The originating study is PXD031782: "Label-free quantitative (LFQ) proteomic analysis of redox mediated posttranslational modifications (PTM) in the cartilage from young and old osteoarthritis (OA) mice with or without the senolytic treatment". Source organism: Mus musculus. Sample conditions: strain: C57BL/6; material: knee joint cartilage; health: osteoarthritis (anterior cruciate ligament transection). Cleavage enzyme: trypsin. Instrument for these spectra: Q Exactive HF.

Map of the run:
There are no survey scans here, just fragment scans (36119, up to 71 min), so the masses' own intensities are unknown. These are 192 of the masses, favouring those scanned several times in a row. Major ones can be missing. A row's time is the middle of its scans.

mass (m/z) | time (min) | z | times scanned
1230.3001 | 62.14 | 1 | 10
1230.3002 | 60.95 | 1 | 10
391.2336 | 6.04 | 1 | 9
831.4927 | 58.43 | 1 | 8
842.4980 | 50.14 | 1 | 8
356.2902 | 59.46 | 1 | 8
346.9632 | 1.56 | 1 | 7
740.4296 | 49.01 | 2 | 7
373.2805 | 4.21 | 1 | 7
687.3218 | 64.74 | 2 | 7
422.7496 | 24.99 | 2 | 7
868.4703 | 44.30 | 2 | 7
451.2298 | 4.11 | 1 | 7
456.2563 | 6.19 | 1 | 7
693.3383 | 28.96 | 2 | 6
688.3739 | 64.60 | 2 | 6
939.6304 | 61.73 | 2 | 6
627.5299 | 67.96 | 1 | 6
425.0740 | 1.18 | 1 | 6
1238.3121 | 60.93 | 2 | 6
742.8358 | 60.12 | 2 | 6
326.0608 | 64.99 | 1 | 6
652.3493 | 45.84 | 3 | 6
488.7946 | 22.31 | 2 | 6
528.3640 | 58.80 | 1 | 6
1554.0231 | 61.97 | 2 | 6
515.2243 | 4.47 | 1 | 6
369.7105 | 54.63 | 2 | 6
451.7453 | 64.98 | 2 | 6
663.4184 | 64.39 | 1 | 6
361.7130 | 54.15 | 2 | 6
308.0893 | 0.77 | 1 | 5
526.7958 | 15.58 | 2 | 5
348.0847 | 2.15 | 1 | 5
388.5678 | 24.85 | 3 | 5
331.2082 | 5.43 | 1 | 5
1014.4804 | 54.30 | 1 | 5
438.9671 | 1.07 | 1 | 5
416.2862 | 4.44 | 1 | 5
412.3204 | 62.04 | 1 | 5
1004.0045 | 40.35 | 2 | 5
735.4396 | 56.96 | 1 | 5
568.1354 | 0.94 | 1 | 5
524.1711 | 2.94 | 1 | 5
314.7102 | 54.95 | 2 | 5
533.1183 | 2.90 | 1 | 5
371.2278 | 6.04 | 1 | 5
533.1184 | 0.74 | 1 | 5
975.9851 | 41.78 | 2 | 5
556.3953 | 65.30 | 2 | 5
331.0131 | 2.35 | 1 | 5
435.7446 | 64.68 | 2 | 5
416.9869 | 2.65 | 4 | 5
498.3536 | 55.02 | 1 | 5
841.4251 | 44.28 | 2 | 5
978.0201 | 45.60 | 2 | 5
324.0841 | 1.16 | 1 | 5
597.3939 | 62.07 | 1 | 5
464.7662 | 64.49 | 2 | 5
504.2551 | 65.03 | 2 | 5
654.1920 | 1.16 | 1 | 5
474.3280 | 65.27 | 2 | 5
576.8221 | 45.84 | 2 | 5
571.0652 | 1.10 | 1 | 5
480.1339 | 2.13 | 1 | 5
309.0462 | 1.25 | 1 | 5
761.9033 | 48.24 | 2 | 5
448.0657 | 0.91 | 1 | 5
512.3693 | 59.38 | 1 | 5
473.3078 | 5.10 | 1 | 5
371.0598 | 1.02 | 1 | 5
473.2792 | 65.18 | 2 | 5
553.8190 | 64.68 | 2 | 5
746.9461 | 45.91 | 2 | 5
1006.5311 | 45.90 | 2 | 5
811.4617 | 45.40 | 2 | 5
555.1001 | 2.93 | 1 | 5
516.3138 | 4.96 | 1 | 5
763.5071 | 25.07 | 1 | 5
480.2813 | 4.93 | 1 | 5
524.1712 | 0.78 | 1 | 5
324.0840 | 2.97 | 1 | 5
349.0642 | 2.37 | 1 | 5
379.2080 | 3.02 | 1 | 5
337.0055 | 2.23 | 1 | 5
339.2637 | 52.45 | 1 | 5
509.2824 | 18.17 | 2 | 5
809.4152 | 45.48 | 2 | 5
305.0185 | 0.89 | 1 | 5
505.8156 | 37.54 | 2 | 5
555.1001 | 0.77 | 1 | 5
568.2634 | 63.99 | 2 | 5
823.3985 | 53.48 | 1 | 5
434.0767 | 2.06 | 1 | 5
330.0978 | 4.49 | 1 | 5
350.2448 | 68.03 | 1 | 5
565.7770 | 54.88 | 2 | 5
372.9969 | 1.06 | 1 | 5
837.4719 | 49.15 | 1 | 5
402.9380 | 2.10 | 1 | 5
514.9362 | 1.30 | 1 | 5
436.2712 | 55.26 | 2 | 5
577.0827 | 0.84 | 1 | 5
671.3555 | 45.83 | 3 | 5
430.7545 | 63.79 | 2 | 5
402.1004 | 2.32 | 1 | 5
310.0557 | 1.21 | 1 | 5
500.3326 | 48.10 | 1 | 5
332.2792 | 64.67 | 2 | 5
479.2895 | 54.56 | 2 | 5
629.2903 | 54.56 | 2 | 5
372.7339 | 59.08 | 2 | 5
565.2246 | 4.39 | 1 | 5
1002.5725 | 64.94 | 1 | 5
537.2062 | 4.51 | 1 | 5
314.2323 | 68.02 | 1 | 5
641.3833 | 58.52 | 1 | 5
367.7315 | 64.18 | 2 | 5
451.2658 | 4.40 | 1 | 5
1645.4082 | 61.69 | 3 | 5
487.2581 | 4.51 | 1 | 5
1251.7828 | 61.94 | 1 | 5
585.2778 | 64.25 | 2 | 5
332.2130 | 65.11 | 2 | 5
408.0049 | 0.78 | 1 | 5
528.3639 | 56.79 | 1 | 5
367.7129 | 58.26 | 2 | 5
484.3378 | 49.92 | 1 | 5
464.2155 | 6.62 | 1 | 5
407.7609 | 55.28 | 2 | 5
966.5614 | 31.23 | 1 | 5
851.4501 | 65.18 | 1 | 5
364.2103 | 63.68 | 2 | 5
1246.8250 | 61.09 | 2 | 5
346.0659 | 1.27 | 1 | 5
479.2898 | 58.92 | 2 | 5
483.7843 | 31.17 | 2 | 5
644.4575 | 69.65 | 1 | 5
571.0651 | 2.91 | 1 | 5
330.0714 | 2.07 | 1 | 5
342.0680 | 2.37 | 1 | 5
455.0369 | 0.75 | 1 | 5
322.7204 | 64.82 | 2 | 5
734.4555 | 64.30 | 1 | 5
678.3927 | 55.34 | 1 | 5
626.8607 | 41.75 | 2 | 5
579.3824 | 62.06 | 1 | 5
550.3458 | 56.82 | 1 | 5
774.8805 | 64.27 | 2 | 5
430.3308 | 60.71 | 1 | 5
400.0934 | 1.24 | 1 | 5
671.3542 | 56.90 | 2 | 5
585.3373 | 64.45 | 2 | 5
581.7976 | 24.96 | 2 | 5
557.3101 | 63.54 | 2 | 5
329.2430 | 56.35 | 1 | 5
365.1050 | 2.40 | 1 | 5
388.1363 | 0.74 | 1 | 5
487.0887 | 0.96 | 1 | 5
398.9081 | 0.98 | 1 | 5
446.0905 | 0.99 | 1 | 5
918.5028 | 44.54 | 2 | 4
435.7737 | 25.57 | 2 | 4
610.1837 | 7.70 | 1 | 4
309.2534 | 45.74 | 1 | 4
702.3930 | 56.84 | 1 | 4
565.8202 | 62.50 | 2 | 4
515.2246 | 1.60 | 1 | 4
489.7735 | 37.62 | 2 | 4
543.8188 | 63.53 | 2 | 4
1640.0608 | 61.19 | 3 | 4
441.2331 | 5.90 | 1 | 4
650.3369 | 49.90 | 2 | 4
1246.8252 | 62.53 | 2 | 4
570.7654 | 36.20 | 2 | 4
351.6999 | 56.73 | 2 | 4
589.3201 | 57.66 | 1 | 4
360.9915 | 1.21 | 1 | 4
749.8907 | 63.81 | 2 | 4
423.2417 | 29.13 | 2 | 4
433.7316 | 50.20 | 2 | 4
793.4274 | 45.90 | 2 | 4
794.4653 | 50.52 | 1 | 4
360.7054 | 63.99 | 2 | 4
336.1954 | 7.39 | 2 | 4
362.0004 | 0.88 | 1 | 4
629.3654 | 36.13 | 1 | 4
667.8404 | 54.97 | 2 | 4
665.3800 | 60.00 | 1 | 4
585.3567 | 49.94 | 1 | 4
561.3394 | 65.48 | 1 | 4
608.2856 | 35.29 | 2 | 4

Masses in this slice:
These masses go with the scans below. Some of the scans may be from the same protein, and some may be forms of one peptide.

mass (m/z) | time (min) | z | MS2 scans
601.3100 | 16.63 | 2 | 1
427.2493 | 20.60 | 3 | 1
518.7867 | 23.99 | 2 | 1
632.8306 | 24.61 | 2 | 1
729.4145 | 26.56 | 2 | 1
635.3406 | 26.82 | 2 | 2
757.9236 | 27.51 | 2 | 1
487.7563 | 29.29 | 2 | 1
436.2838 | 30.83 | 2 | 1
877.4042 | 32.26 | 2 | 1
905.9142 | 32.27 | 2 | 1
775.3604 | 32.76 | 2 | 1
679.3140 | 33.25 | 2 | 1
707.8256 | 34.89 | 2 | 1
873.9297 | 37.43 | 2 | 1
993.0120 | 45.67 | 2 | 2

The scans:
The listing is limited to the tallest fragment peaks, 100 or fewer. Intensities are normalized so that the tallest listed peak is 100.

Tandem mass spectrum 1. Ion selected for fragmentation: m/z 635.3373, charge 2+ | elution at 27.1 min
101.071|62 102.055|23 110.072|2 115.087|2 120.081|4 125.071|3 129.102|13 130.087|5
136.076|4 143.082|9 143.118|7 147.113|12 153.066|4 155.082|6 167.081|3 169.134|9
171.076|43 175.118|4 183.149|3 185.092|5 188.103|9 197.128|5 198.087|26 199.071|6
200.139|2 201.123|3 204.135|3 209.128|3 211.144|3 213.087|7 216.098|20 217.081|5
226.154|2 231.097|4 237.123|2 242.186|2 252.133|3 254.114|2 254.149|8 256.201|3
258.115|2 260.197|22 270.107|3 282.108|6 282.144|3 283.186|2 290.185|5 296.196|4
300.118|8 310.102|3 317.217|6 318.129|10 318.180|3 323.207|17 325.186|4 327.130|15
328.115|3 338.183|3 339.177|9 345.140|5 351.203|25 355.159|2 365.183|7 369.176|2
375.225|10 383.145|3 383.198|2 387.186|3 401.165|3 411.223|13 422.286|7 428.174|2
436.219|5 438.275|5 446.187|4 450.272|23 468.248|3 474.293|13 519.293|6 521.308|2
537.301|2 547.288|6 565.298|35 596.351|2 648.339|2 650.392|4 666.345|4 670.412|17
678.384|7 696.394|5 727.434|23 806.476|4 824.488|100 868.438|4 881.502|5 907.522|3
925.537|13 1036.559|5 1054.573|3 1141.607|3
Top hit: [Carbamidomethyl]-ASETPGPVVDLK
Est. probability: 0.85
Protein: Titin (Ttn, A2ASS6)
Fragment annotation:
ion	m/z
a1	101.071
immonium E	102.055
y1-18	129.102
y1-17	130.087
y1	147.113
PG internal	155.082
PV-28 internal	169.134
a2	188.103
PV internal	197.128
b2-18	198.087
SE-18 internal	199.071
ET-18 internal	213.087
b2	216.098
SE internal	217.081
ET internal	231.097
y2-18	242.186
PGP internal	252.133
GPV internal	254.149
y2	260.197
PVV internal	296.196
SET-18 internal	300.118
SET internal	318.129
b3-18	327.130
b3	345.140
PGPV internal	351.203
y3	375.225
PVVD internal	411.223
b4-18	428.174
b4	446.187
PGPVV internal	450.272
y4	474.293
PGPVVD internal	565.298
y6	670.412
y7	727.434
y8-18	806.476
y8	824.488
y9-18	907.522
y9	925.537
y10-18	1036.559
y10	1054.573
y11	1141.607

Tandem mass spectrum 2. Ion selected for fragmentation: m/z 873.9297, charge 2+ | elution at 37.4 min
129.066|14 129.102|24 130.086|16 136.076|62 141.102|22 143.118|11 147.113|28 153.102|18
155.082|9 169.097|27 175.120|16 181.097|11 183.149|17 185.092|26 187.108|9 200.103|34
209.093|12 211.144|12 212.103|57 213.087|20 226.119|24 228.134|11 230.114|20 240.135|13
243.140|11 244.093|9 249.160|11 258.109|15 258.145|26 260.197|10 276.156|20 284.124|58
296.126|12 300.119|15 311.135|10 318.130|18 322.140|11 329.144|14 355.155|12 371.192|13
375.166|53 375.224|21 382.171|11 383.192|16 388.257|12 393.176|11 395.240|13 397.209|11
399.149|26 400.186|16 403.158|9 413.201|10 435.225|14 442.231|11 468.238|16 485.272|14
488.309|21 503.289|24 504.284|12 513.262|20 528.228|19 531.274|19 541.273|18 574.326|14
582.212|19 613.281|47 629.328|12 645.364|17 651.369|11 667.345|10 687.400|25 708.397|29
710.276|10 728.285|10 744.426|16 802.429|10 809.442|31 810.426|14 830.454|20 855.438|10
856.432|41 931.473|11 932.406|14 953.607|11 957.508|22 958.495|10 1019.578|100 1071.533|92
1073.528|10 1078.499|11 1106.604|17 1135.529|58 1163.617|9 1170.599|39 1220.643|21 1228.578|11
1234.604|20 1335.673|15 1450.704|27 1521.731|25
Top hit: [Carbamidomethyl]-APADDGGSPITGYLVEK
Est. probability: 0.60
Protein: Titin (Ttn, A2ASS6), if the peptide is right
Fragment annotation:
ion	m/z
b1	129.066
y1-18	129.102
y1-17	130.086
immonium Y	136.076
y1	147.113
b2	226.119
y2-18	258.145
y2	276.156
PAD internal	284.124
TGY internal	322.140
y3	375.224
PADD internal	399.149
ITGY internal	435.225
y4	488.309
PITGYL internal	645.364
y5	651.369
y6	708.397
b8-18	710.276
b8	728.285
y7	809.442
y9	1019.578
y10	1106.604
y12	1220.643
y13	1335.673
y14	1450.704
y15	1521.731

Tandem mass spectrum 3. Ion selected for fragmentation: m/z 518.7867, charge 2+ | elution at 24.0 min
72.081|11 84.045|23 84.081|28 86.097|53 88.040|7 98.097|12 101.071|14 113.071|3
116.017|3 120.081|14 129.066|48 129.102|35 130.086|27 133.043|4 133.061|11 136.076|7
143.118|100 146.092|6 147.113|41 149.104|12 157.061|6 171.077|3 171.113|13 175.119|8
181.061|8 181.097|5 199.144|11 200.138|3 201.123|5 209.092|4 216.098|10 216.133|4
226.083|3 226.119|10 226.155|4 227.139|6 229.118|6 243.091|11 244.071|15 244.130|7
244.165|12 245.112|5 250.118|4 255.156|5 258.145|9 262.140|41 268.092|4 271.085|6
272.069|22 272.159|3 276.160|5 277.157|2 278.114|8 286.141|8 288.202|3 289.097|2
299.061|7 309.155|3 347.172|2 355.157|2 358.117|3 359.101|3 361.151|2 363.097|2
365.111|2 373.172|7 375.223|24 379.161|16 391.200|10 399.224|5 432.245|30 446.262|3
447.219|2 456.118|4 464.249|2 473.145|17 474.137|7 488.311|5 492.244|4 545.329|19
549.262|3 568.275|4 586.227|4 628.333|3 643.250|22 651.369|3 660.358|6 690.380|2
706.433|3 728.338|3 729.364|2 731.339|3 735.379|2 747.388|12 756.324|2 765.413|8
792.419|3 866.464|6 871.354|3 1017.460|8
Top hit: [Carbamidomethyl]-ITNYIVEK
Est. probability: 0.90
Protein: Titin (Ttn, A2ASS6)
Fragment annotation:
ion	m/z
immonium V	72.081
immonium E-18	84.045
immonium K-17	84.081
immonium L/I	86.097
y1-18	129.102
y1-17	130.086
immonium Y	136.076
a1	143.118
y1	147.113
b1	171.113
a2	244.165
y2-18	258.145
b2	272.159
y2	276.160
TNY-18 internal	361.151
y3	375.223
TNY internal	379.161
NYI internal	391.200
y4	488.311
TNYI internal	492.244
b4	549.262
y5	651.369
y6	765.413
y7	866.464

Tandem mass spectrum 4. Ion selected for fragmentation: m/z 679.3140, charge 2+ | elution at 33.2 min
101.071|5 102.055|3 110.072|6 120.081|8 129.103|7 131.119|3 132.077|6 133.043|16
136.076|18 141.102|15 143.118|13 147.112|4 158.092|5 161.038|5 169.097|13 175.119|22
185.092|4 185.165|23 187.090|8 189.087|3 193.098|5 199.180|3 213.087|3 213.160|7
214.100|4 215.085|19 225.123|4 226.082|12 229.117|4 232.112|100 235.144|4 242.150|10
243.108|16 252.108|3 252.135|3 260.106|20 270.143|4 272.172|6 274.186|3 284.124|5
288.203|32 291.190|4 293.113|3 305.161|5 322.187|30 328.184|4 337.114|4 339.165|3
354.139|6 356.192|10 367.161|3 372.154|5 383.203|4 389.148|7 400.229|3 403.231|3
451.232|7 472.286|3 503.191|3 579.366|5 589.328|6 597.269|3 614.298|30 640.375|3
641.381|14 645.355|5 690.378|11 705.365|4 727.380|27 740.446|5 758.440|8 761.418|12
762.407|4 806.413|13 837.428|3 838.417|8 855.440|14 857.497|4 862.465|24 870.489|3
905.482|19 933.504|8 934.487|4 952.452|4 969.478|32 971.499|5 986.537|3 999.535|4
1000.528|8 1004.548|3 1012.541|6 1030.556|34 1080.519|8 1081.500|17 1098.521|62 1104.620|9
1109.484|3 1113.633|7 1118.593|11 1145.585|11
Top hit: C[Carbamidomethyl]VENQIYEFR
Est. probability: 0.99
Protein: Titin (Ttn, A2ASS6)
Fragment annotation:
ion	m/z
immonium Q	101.071
immonium E	102.055
immonium F	120.081
a1	133.043
immonium Y	136.076
y1-17	158.092
y1	175.119
VE internal	229.117
a2	232.112
QI internal	242.150
NQ internal	243.108
b2	260.106
YE internal	293.113
y2-17	305.161
y2	322.187
ENQ-18 internal	354.139
NQI internal	356.192
ENQ internal	372.154
b3	389.148
y3	451.232
b4	503.191
y4-17	597.269
y4	614.298
y5	727.380
y6-18	837.428
y6-17	838.417
y6	855.440
y7-17	952.452
y7	969.478
y8-18	1080.519
y8-17	1081.500
y8	1098.521

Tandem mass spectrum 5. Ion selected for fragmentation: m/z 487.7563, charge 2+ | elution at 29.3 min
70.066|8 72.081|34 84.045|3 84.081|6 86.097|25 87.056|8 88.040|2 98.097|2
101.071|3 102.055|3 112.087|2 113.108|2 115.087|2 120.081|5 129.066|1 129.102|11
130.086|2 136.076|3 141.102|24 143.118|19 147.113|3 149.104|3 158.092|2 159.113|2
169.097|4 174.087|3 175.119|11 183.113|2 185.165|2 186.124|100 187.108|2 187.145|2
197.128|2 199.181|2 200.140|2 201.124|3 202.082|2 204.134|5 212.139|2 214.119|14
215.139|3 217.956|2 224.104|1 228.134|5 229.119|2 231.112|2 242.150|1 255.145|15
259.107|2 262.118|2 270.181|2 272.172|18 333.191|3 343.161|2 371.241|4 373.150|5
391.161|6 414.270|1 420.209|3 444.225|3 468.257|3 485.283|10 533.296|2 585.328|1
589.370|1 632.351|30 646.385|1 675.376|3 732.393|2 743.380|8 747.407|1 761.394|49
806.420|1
Top hit: [Carbamidomethyl]-GVEFNVPR
Est. probability: 0.70
Protein: Titin (Ttn, A2ASS6), if the peptide is right
Fragment annotation:
ion	m/z
immonium P	70.066
immonium V	72.081
immonium E-18	84.045
a1	87.056
immonium E	102.055
immonium R-17	112.087
immonium F	120.081
y1-17	158.092
y1	175.119
a2	186.124
VP internal	197.128
VE-28 internal	201.124
b2	214.119
VE internal	229.119
y2-17	255.145
FN internal	262.118
y2	272.172
b3	343.161
y3	371.241
EFN-18 internal	373.150
EFN internal	391.161
y4-17	468.257
y4	485.283
y5	632.351
y6-18	743.380
y6	761.394

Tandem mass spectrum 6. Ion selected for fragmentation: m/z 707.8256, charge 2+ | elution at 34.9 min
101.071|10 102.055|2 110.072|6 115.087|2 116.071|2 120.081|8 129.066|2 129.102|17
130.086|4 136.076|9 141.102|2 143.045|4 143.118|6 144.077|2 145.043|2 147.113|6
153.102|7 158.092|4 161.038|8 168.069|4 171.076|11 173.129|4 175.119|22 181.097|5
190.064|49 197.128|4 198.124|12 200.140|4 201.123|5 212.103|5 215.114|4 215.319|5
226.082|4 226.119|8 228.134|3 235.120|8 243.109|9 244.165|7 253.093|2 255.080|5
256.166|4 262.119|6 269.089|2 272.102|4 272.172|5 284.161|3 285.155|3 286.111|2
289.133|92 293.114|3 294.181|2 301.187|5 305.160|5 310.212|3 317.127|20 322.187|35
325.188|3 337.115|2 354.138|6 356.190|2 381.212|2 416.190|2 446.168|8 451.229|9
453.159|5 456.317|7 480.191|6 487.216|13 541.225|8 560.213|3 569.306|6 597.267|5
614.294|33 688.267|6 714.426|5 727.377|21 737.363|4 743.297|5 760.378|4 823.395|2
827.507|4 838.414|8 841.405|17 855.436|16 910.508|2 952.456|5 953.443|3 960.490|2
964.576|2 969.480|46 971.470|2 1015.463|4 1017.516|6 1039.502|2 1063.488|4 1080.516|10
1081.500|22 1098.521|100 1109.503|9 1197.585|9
Against scan 4, this peptide measures about 57.02 Da heavier. Recurring here: scan 4's y1, y2, y3, y4, y5, y6, y7 and y8. Shifted by that mass: scan 4's b2 to 317.127, b3 to 446.168, b4 to 560.213.
Top hit: [Carbamidomethyl]-C[Carbamidomethyl]VENQIYEFR
Est. probability: 0.75
Protein: Titin (Ttn, A2ASS6), if the peptide is right
Fragment annotation:
ion	m/z
immonium Q	101.071
immonium E	102.055
immonium F	120.081
immonium Y	136.076
y1-17	158.092
y1	175.119
a1	190.064
NQ-28 internal	215.114
NQ internal	243.109
a2	289.133
YE internal	293.114
y2-17	305.160
b2	317.127
y2	322.187
NQI internal	356.190
b3	446.168
y3	451.229
b4	560.213
y4-17	597.267
y4	614.294
b5	688.267
y5	727.377
y6-17	838.414
y6	855.436
y7-17	952.456
y7	969.480
y8-18	1080.516
y8-17	1081.500
y8	1098.521
y9	1197.585

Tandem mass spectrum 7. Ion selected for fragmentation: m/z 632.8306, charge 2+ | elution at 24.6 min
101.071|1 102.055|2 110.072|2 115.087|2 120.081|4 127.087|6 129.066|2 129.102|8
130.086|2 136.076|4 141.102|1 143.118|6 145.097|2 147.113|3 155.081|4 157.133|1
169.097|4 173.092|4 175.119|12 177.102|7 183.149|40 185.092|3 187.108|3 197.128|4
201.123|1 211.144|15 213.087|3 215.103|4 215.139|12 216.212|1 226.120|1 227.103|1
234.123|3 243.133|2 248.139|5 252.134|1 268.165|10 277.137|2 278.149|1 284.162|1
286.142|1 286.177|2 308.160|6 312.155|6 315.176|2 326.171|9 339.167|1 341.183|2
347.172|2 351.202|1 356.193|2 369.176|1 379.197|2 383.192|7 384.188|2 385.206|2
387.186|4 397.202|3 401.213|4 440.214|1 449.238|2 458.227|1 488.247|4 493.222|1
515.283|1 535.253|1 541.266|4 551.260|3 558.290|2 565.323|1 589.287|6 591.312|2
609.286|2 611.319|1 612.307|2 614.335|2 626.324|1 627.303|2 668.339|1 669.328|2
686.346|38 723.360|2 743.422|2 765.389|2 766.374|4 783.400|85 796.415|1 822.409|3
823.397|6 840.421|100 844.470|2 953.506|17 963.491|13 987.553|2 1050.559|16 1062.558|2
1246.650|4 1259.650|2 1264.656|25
Top hit: VDPLGPPTSPER
Est. probability: 0.99
Protein: Titin (Ttn, A2ASS6)
Fragment annotation:
ion	m/z
immonium E	102.055
GP-28 internal	127.087
GP internal	155.081
y1	175.119
PL-28 internal	183.149
SP internal	185.092
a2	187.108
PL internal	211.144
DP internal	213.087
b2	215.103
PE internal	227.103
GPP internal	252.134
PLG internal	268.165
a3	284.162
PTS internal	286.142
b3	312.155
DPL internal	326.171
DPLG internal	383.192
y3-17	384.188
y3	401.213
y4	488.247
PPTSPE internal	609.286
y6-18	668.339
y6	686.346
y7-18	765.389
y7-17	766.374
y7	783.400
y8-18	822.409
y8-17	823.397
y8	840.421
y9	953.506
y10	1050.559
precursor	1264.656

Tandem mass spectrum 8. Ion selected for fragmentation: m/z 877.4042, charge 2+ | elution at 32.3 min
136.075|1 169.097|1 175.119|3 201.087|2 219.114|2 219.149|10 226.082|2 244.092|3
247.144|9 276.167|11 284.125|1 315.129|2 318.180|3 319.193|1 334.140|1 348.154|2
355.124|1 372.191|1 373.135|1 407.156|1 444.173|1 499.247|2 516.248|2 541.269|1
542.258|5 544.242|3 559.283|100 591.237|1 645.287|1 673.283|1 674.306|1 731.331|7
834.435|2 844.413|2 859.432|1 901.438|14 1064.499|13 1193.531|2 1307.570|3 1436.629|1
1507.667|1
Top hit: VFAENEYGIGDPGETR
Est. probability: 0.99
Protein: Titin (Ttn, A2ASS6)
Fragment annotation:
ion	m/z
immonium Y	136.075
y1	175.119
AE internal	201.087
FA internal	219.114
a2	219.149
EN-18 internal	226.082
EN internal	244.092
b2	247.144
y2	276.167
PGE internal	284.125
AEN internal	315.129
b3	318.180
FAE internal	348.154
ENE-18 internal	355.124
ENE internal	373.135
NEY internal	407.156
AENE internal	444.173
y5-18	541.269
y5-17	542.258
b5-17	544.242
y5	559.283
y12-18(2+)	645.287
b6-17	673.283
y6	674.306
y7	731.331
y8	844.413
y9	901.438
y10	1064.499
y13	1436.629
y14	1507.667

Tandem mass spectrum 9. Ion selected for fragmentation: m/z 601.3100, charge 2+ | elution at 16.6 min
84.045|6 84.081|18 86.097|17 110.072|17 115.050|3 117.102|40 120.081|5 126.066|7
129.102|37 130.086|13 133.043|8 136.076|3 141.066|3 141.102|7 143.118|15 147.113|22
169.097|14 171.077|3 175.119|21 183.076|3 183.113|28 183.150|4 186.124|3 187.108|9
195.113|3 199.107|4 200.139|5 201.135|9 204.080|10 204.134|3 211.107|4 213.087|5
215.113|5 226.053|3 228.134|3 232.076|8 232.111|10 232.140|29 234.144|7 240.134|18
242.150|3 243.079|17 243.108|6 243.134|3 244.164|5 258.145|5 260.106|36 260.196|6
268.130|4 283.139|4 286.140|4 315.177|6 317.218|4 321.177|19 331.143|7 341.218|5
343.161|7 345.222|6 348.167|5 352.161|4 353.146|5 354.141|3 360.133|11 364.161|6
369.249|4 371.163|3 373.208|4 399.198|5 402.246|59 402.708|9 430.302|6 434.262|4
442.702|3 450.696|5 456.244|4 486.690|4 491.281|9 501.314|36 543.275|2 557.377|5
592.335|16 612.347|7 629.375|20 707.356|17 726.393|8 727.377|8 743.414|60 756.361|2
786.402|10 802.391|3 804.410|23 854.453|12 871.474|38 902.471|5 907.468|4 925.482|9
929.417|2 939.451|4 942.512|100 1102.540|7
Top hit: VC[Carbamidomethyl]AQNQVGIGR
Est. probability: 0.99
Protein: Titin (Ttn, A2ASS6)
Fragment annotation:
ion	m/z
immonium Q-17	84.045
immonium L/I	86.097
immonium C(cam)	133.043
y1	175.119
QV-28 internal	200.139
C[Carbamidomethyl]A-28 internal	204.080
y2-17	215.113
QV internal	228.134
C[Carbamidomethyl]A internal	232.076
a2	232.111
y2	232.140
QN internal	243.108
b2	260.106
b3	331.143
y3	345.222
C[Carbamidomethyl]AQ internal	360.133
NQVG internal	399.198
y4	402.246
y5	501.314
y6-17	612.347
y6	629.375
y7-17	726.393
y7	743.414
y8-17	854.453
y8	871.474
y9-17	925.482
y9	942.512
y10	1102.540

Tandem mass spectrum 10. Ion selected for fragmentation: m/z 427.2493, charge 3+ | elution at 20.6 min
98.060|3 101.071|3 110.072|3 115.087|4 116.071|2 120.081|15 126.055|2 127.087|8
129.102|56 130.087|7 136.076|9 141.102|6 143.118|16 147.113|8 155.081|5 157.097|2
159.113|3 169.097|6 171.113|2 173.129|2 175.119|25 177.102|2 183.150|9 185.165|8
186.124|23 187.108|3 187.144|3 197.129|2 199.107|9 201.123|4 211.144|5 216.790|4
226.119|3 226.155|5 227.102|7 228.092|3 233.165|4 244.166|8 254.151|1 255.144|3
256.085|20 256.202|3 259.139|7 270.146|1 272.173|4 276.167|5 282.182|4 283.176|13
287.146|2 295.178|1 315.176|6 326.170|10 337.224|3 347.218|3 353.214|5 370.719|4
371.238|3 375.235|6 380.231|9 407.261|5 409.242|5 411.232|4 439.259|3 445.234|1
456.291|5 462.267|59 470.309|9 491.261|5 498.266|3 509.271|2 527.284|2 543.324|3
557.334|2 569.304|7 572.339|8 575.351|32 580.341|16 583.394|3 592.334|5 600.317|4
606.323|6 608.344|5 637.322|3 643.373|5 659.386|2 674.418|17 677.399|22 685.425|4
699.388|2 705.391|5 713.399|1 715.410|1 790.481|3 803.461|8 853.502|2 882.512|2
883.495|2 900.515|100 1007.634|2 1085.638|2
Top hit: PPGKPEVISVTR
Est. probability: 0.99
Protein: Titin (Ttn, A2ASS6)
Fragment annotation:
ion	m/z
y1	175.119
b2-18	177.102
y2-17	259.139
y2	276.167
PGK internal	283.176
PEV internal	326.170
y3	375.235
b4	380.231
y4	462.267
PGKPE internal	509.271
y10(2+)	543.324
y5-18	557.334
y5	575.351
b6	606.323
PGKPEV internal	608.344
y6	674.418
a7	677.399
b7	705.391
y7	803.461
y8-18	882.512
y8-17	883.495
y8	900.515
y10	1085.638

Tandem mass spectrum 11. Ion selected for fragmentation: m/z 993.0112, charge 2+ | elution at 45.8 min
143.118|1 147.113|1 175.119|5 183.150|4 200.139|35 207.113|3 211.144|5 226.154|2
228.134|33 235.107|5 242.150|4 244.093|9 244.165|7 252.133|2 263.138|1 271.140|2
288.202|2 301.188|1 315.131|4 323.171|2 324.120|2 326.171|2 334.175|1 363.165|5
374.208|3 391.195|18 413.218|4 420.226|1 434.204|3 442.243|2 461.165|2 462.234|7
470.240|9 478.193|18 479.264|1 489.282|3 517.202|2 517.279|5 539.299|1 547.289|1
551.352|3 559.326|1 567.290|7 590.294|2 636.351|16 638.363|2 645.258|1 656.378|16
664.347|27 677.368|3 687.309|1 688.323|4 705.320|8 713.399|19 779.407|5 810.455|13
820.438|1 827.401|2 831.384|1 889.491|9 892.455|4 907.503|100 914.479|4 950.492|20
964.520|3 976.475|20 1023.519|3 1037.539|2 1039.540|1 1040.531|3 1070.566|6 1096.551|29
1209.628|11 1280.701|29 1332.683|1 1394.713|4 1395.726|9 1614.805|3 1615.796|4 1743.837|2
Top hit: [Carbamidomethyl]-AVYAQDPLYPPGPPAFPK
Est. probability: 0.75
Protein: Titin (Ttn, A2ASS6), if the peptide is right
Fragment annotation:
ion	m/z
y1	147.113
PL-28 internal	183.150
a2	200.139
YA-28 internal	207.113
PL internal	211.144
y2-18	226.154
b2	228.134
YA internal	235.107
QD internal	244.093
y2	244.165
PPG internal	252.133
VY internal	263.138
AQD internal	315.131
GPPA internal	323.171
DPL internal	326.171
VYA internal	334.175
YAQ internal	363.165
y3-17	374.208
b3	391.195
PPAF internal	413.218
PGPPA internal	420.226
b4	462.234
YAQD internal	478.193
PPGPPA internal	517.279
y5	559.326
PGPPAF internal	567.290
b5	590.294
y6	656.378
b6-18	687.309
b6	705.320
y7	713.399
y8	810.455
y9	907.503
y10	1070.566
y12	1280.701
y13	1395.726

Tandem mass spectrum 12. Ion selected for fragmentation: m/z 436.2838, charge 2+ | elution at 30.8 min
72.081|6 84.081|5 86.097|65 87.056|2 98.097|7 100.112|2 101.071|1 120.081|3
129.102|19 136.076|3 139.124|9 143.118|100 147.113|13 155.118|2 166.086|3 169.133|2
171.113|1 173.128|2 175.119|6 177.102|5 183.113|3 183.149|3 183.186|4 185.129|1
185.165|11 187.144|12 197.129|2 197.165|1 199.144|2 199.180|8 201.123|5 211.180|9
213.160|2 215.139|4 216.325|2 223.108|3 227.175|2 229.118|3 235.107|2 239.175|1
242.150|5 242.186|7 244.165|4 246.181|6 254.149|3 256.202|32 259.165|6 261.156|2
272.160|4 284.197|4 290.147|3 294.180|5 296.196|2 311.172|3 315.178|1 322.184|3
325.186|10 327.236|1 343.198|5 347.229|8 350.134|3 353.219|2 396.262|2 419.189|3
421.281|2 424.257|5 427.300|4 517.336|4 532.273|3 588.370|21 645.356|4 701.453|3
Top hit: [Carbamidomethyl]-LLAGITVK
Est. probability: 0.70
Protein: Titin (Ttn, A2ASS6), if the peptide is right
Fragment annotation:
ion	m/z
immonium V	72.081
immonium K-17	84.081
immonium L/I	86.097
y1-18	129.102
a1	143.118
y1	147.113
b1	171.113
TV-28 internal	173.128
TV-18 internal	183.113
LA internal	185.129
IT-28 internal	187.144
IT-18 internal	197.129
TV internal	201.123
IT internal	215.139
LAG internal	242.150
y2	246.181
GIT-18 internal	254.149
a2	256.202
GIT internal	272.160
b2	284.197
a3	327.236
AGIT internal	343.198
y3	347.229
y5	517.336
y6	588.370
y7	701.453

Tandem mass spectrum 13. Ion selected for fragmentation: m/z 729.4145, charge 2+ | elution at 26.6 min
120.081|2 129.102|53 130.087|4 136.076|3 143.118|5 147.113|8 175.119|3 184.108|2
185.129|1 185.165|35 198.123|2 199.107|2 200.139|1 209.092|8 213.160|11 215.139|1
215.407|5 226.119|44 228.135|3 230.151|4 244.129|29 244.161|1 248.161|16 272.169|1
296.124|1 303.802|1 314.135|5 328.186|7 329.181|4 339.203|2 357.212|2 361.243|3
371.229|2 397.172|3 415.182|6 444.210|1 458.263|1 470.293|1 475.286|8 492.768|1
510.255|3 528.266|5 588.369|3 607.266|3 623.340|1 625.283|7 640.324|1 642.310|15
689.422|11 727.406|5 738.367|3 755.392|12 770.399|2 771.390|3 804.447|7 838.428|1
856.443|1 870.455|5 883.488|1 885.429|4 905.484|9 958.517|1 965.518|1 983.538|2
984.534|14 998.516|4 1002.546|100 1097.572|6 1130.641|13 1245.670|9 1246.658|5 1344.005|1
Top hit: VIDKPTDTLNITK
Est. probability: 0.99
Protein: Titin (Ttn, A2ASS6)
Fragment annotation:
ion	m/z
y1-18	129.102
y1-17	130.087
y1	147.113
a2	185.165
PT internal	199.107
LN-28 internal	200.139
b2	213.160
TL internal	215.139
LN internal	228.135
y2-18	230.151
DK internal	244.129
y2	248.161
PTD-18 internal	296.124
PTD internal	314.135
b3	328.186
TLN internal	329.181
IDK internal	357.212
y3	361.243
PTDT internal	415.182
DTLN internal	444.210
y4-17	458.263
y4	475.286
y9-18(2+)	492.768
PTDTL internal	528.266
y5	588.369
y11(2+)	623.340
PTDTLN internal	642.310
y6	689.422
y7	804.447
b8	870.455
y8	905.484
b9	983.538
y9-18	984.534
y9	1002.546
b10	1097.572
y10	1130.641
y11	1245.670

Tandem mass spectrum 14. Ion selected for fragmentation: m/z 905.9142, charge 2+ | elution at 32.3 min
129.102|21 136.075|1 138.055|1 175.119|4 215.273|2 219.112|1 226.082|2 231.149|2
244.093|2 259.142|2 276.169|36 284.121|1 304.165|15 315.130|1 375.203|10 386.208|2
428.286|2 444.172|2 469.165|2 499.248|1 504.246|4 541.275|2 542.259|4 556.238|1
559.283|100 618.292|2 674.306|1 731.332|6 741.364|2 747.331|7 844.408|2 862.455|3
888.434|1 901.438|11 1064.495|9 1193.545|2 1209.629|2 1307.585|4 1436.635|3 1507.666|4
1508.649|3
Against scan 8, this peptide measures about 57.02 Da heavier. Recurring here: scan 8's y5, y6, y7, y8, y9, y10, y13 and y14. Moved by the same mass: scan 8's b2 to 304.165, b3 to 375.203.
Top hit: [Carbamidomethyl]-VFAENEYGIGDPGETR
Est. probability: 0.75
Protein: Titin (Ttn, A2ASS6), if the peptide is right
Fragment annotation:
ion	m/z
a1	129.102
immonium Y	136.075
y1	175.119
FA internal	219.112
EN-18 internal	226.082
EN internal	244.093
y2-17	259.142
y2	276.169
b2	304.165
AEN internal	315.130
b3	375.203
AENE internal	444.172
b4	504.246
y5-18	541.275
y5-17	542.259
y5	559.283
b5	618.292
y6	674.306
y7	731.332
b6	747.331
y8	844.408
y9	901.438
y10	1064.495
y11	1193.545
y12	1307.585
y13	1436.635
y14	1507.666

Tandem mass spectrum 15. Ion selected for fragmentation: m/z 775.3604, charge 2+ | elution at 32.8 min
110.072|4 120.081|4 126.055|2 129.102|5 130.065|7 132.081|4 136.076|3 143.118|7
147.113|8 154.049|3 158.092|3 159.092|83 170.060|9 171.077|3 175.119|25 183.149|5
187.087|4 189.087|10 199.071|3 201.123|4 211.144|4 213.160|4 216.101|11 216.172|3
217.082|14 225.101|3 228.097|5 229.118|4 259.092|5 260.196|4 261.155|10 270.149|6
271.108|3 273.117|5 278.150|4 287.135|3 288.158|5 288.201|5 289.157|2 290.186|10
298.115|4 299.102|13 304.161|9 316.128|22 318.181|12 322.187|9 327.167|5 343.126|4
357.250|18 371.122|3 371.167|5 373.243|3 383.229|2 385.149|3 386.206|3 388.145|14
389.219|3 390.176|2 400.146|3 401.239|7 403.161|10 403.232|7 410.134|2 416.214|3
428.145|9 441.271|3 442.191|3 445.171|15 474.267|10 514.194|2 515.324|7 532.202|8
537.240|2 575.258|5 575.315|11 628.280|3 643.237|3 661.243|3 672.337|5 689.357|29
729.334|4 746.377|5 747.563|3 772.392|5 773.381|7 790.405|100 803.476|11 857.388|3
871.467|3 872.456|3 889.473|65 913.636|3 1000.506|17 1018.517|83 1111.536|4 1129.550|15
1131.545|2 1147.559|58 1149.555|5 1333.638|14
Top hit: SEWEEVTNTAVER
Est. probability: 0.99
Protein: Titin (Ttn, A2ASS6)
Fragment annotation:
ion	m/z
y1-17	158.092
immonium W	159.092
y1	175.119
a2	189.087
b2-18	199.071
VT internal	201.123
b2	217.082
EV internal	229.118
EE internal	259.092
y2-17	287.135
y2	304.161
EW internal	316.128
b3-18	385.149
y3-17	386.206
b3	403.161
y3	403.232
VTNT internal	416.214
EWE internal	445.171
y4	474.267
b4-18	514.194
b4	532.202
y5	575.315
b5-18	643.237
b5	661.243
y6-17	672.337
y6	689.357
y7-18	772.392
y7-17	773.381
y7	790.405
y8-18	871.467
y8	889.473
y9-18	1000.506
y9	1018.517
y10-18	1129.550
y10	1147.559
y11	1333.638

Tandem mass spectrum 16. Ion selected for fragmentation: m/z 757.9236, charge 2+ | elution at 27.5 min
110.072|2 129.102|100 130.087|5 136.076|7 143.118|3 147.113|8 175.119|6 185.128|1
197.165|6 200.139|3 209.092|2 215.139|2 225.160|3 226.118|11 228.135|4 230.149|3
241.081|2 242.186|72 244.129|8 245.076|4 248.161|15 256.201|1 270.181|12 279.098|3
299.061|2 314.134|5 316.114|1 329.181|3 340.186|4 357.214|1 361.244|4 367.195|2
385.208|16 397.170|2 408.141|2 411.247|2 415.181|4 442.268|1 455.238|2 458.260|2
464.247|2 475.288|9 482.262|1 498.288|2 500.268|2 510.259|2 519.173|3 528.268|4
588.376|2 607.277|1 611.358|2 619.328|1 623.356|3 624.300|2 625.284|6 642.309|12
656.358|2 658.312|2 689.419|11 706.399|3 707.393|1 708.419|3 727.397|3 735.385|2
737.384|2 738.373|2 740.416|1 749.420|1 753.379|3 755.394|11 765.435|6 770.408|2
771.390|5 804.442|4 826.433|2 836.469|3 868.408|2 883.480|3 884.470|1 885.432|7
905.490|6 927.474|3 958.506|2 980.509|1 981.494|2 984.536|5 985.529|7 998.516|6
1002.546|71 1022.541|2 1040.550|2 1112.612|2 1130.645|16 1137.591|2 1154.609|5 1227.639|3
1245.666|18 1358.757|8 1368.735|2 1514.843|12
Against scan 13, this peptide measures about 57.02 Da heavier. Recurring here: that scan's y4, y5, y6, y7, y8, y9, y10 and y11. Moved by the same mass: scan 13's b2 to 270.181, b3 to 385.208, b8 to 927.474, b9 to 1040.550, b10 to 1154.609.
Top hit: [Carbamidomethyl]-VIDKPTDTLNITK
Est. probability: 0.85
Protein: Titin (Ttn, A2ASS6)
Fragment annotation:
ion	m/z
a1	129.102
y1-17	130.087
y1	147.113
LN-28 internal	200.139
TL internal	215.139
LN internal	228.135
y2-18	230.149
a2	242.186
DK internal	244.129
y2	248.161
b2	270.181
PTD internal	314.134
TLN internal	329.181
a3	357.214
y3	361.244
b3-18	367.195
b3	385.208
PTDT internal	415.181
TLNI internal	442.268
b8-18(2+)	455.238
y4-17	458.260
b8(2+)	464.247
y4	475.288
PTDTL internal	528.268
y5	588.376
PTDTLN internal	642.309
y6	689.419
precursor-17(2+)	749.420
y7	804.442
b7	826.433
y8	905.490
b8	927.474
y9-18	984.536
y9-17	985.529
y9	1002.546
b9-18	1022.541
b9	1040.550
y10	1130.645
b10-17	1137.591
b10	1154.609
y11-18	1227.639
y11	1245.666
y12	1358.757
b12	1368.735
precursor	1514.843

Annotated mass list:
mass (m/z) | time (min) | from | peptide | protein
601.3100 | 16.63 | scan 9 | VC[Carbamidomethyl]AQNQVGIGR | Ttn
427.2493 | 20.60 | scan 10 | PPGKPEVISVTR | Ttn
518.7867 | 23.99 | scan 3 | [Carbamidomethyl]-ITNYIVEK | Ttn
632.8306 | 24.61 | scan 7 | VDPLGPPTSPER | Ttn
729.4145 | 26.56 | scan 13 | VIDKPTDTLNITK | Ttn
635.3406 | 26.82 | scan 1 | [Carbamidomethyl]-ASETPGPVVDLK | Ttn
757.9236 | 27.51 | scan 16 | [Carbamidomethyl]-VIDKPTDTLNITK | Ttn
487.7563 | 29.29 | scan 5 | [Carbamidomethyl]-GVEFNVPR (uncertain) | Ttn, if the peptide is right
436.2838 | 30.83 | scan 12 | [Carbamidomethyl]-LLAGITVK (uncertain) | Ttn, if the peptide is right
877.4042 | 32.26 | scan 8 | VFAENEYGIGDPGETR | Ttn
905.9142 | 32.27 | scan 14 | [Carbamidomethyl]-VFAENEYGIGDPGETR (uncertain) | Ttn, if the peptide is right
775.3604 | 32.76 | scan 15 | SEWEEVTNTAVER | Ttn
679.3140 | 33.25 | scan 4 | C[Carbamidomethyl]VENQIYEFR | Ttn
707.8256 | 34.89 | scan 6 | [Carbamidomethyl]-C[Carbamidomethyl]VENQIYEFR (uncertain) | Ttn, if the peptide is right
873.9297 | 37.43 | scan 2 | [Carbamidomethyl]-APADDGGSPITGYLVEK (uncertain) | Ttn, if the peptide is right
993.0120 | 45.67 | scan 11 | [Carbamidomethyl]-AVYAQDPLYPPGPPAFPK (uncertain) | Ttn, if the peptide is right

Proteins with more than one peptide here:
- Scans 1, 3, 4, 7, 8, 9, 10, 13, 15 and 16: 9 peptides of Titin (Ttn, A2ASS6). These scans cover residues 15904-15911, 17078-17089, 17227-17239, 17333-17345, 19954-19963, 20366-20376, 21649-21664, 21669-21680 and 22065-22076 of its 35213 residues. Scans 2, 5, 6, 11, 12 and 14 may belong here too.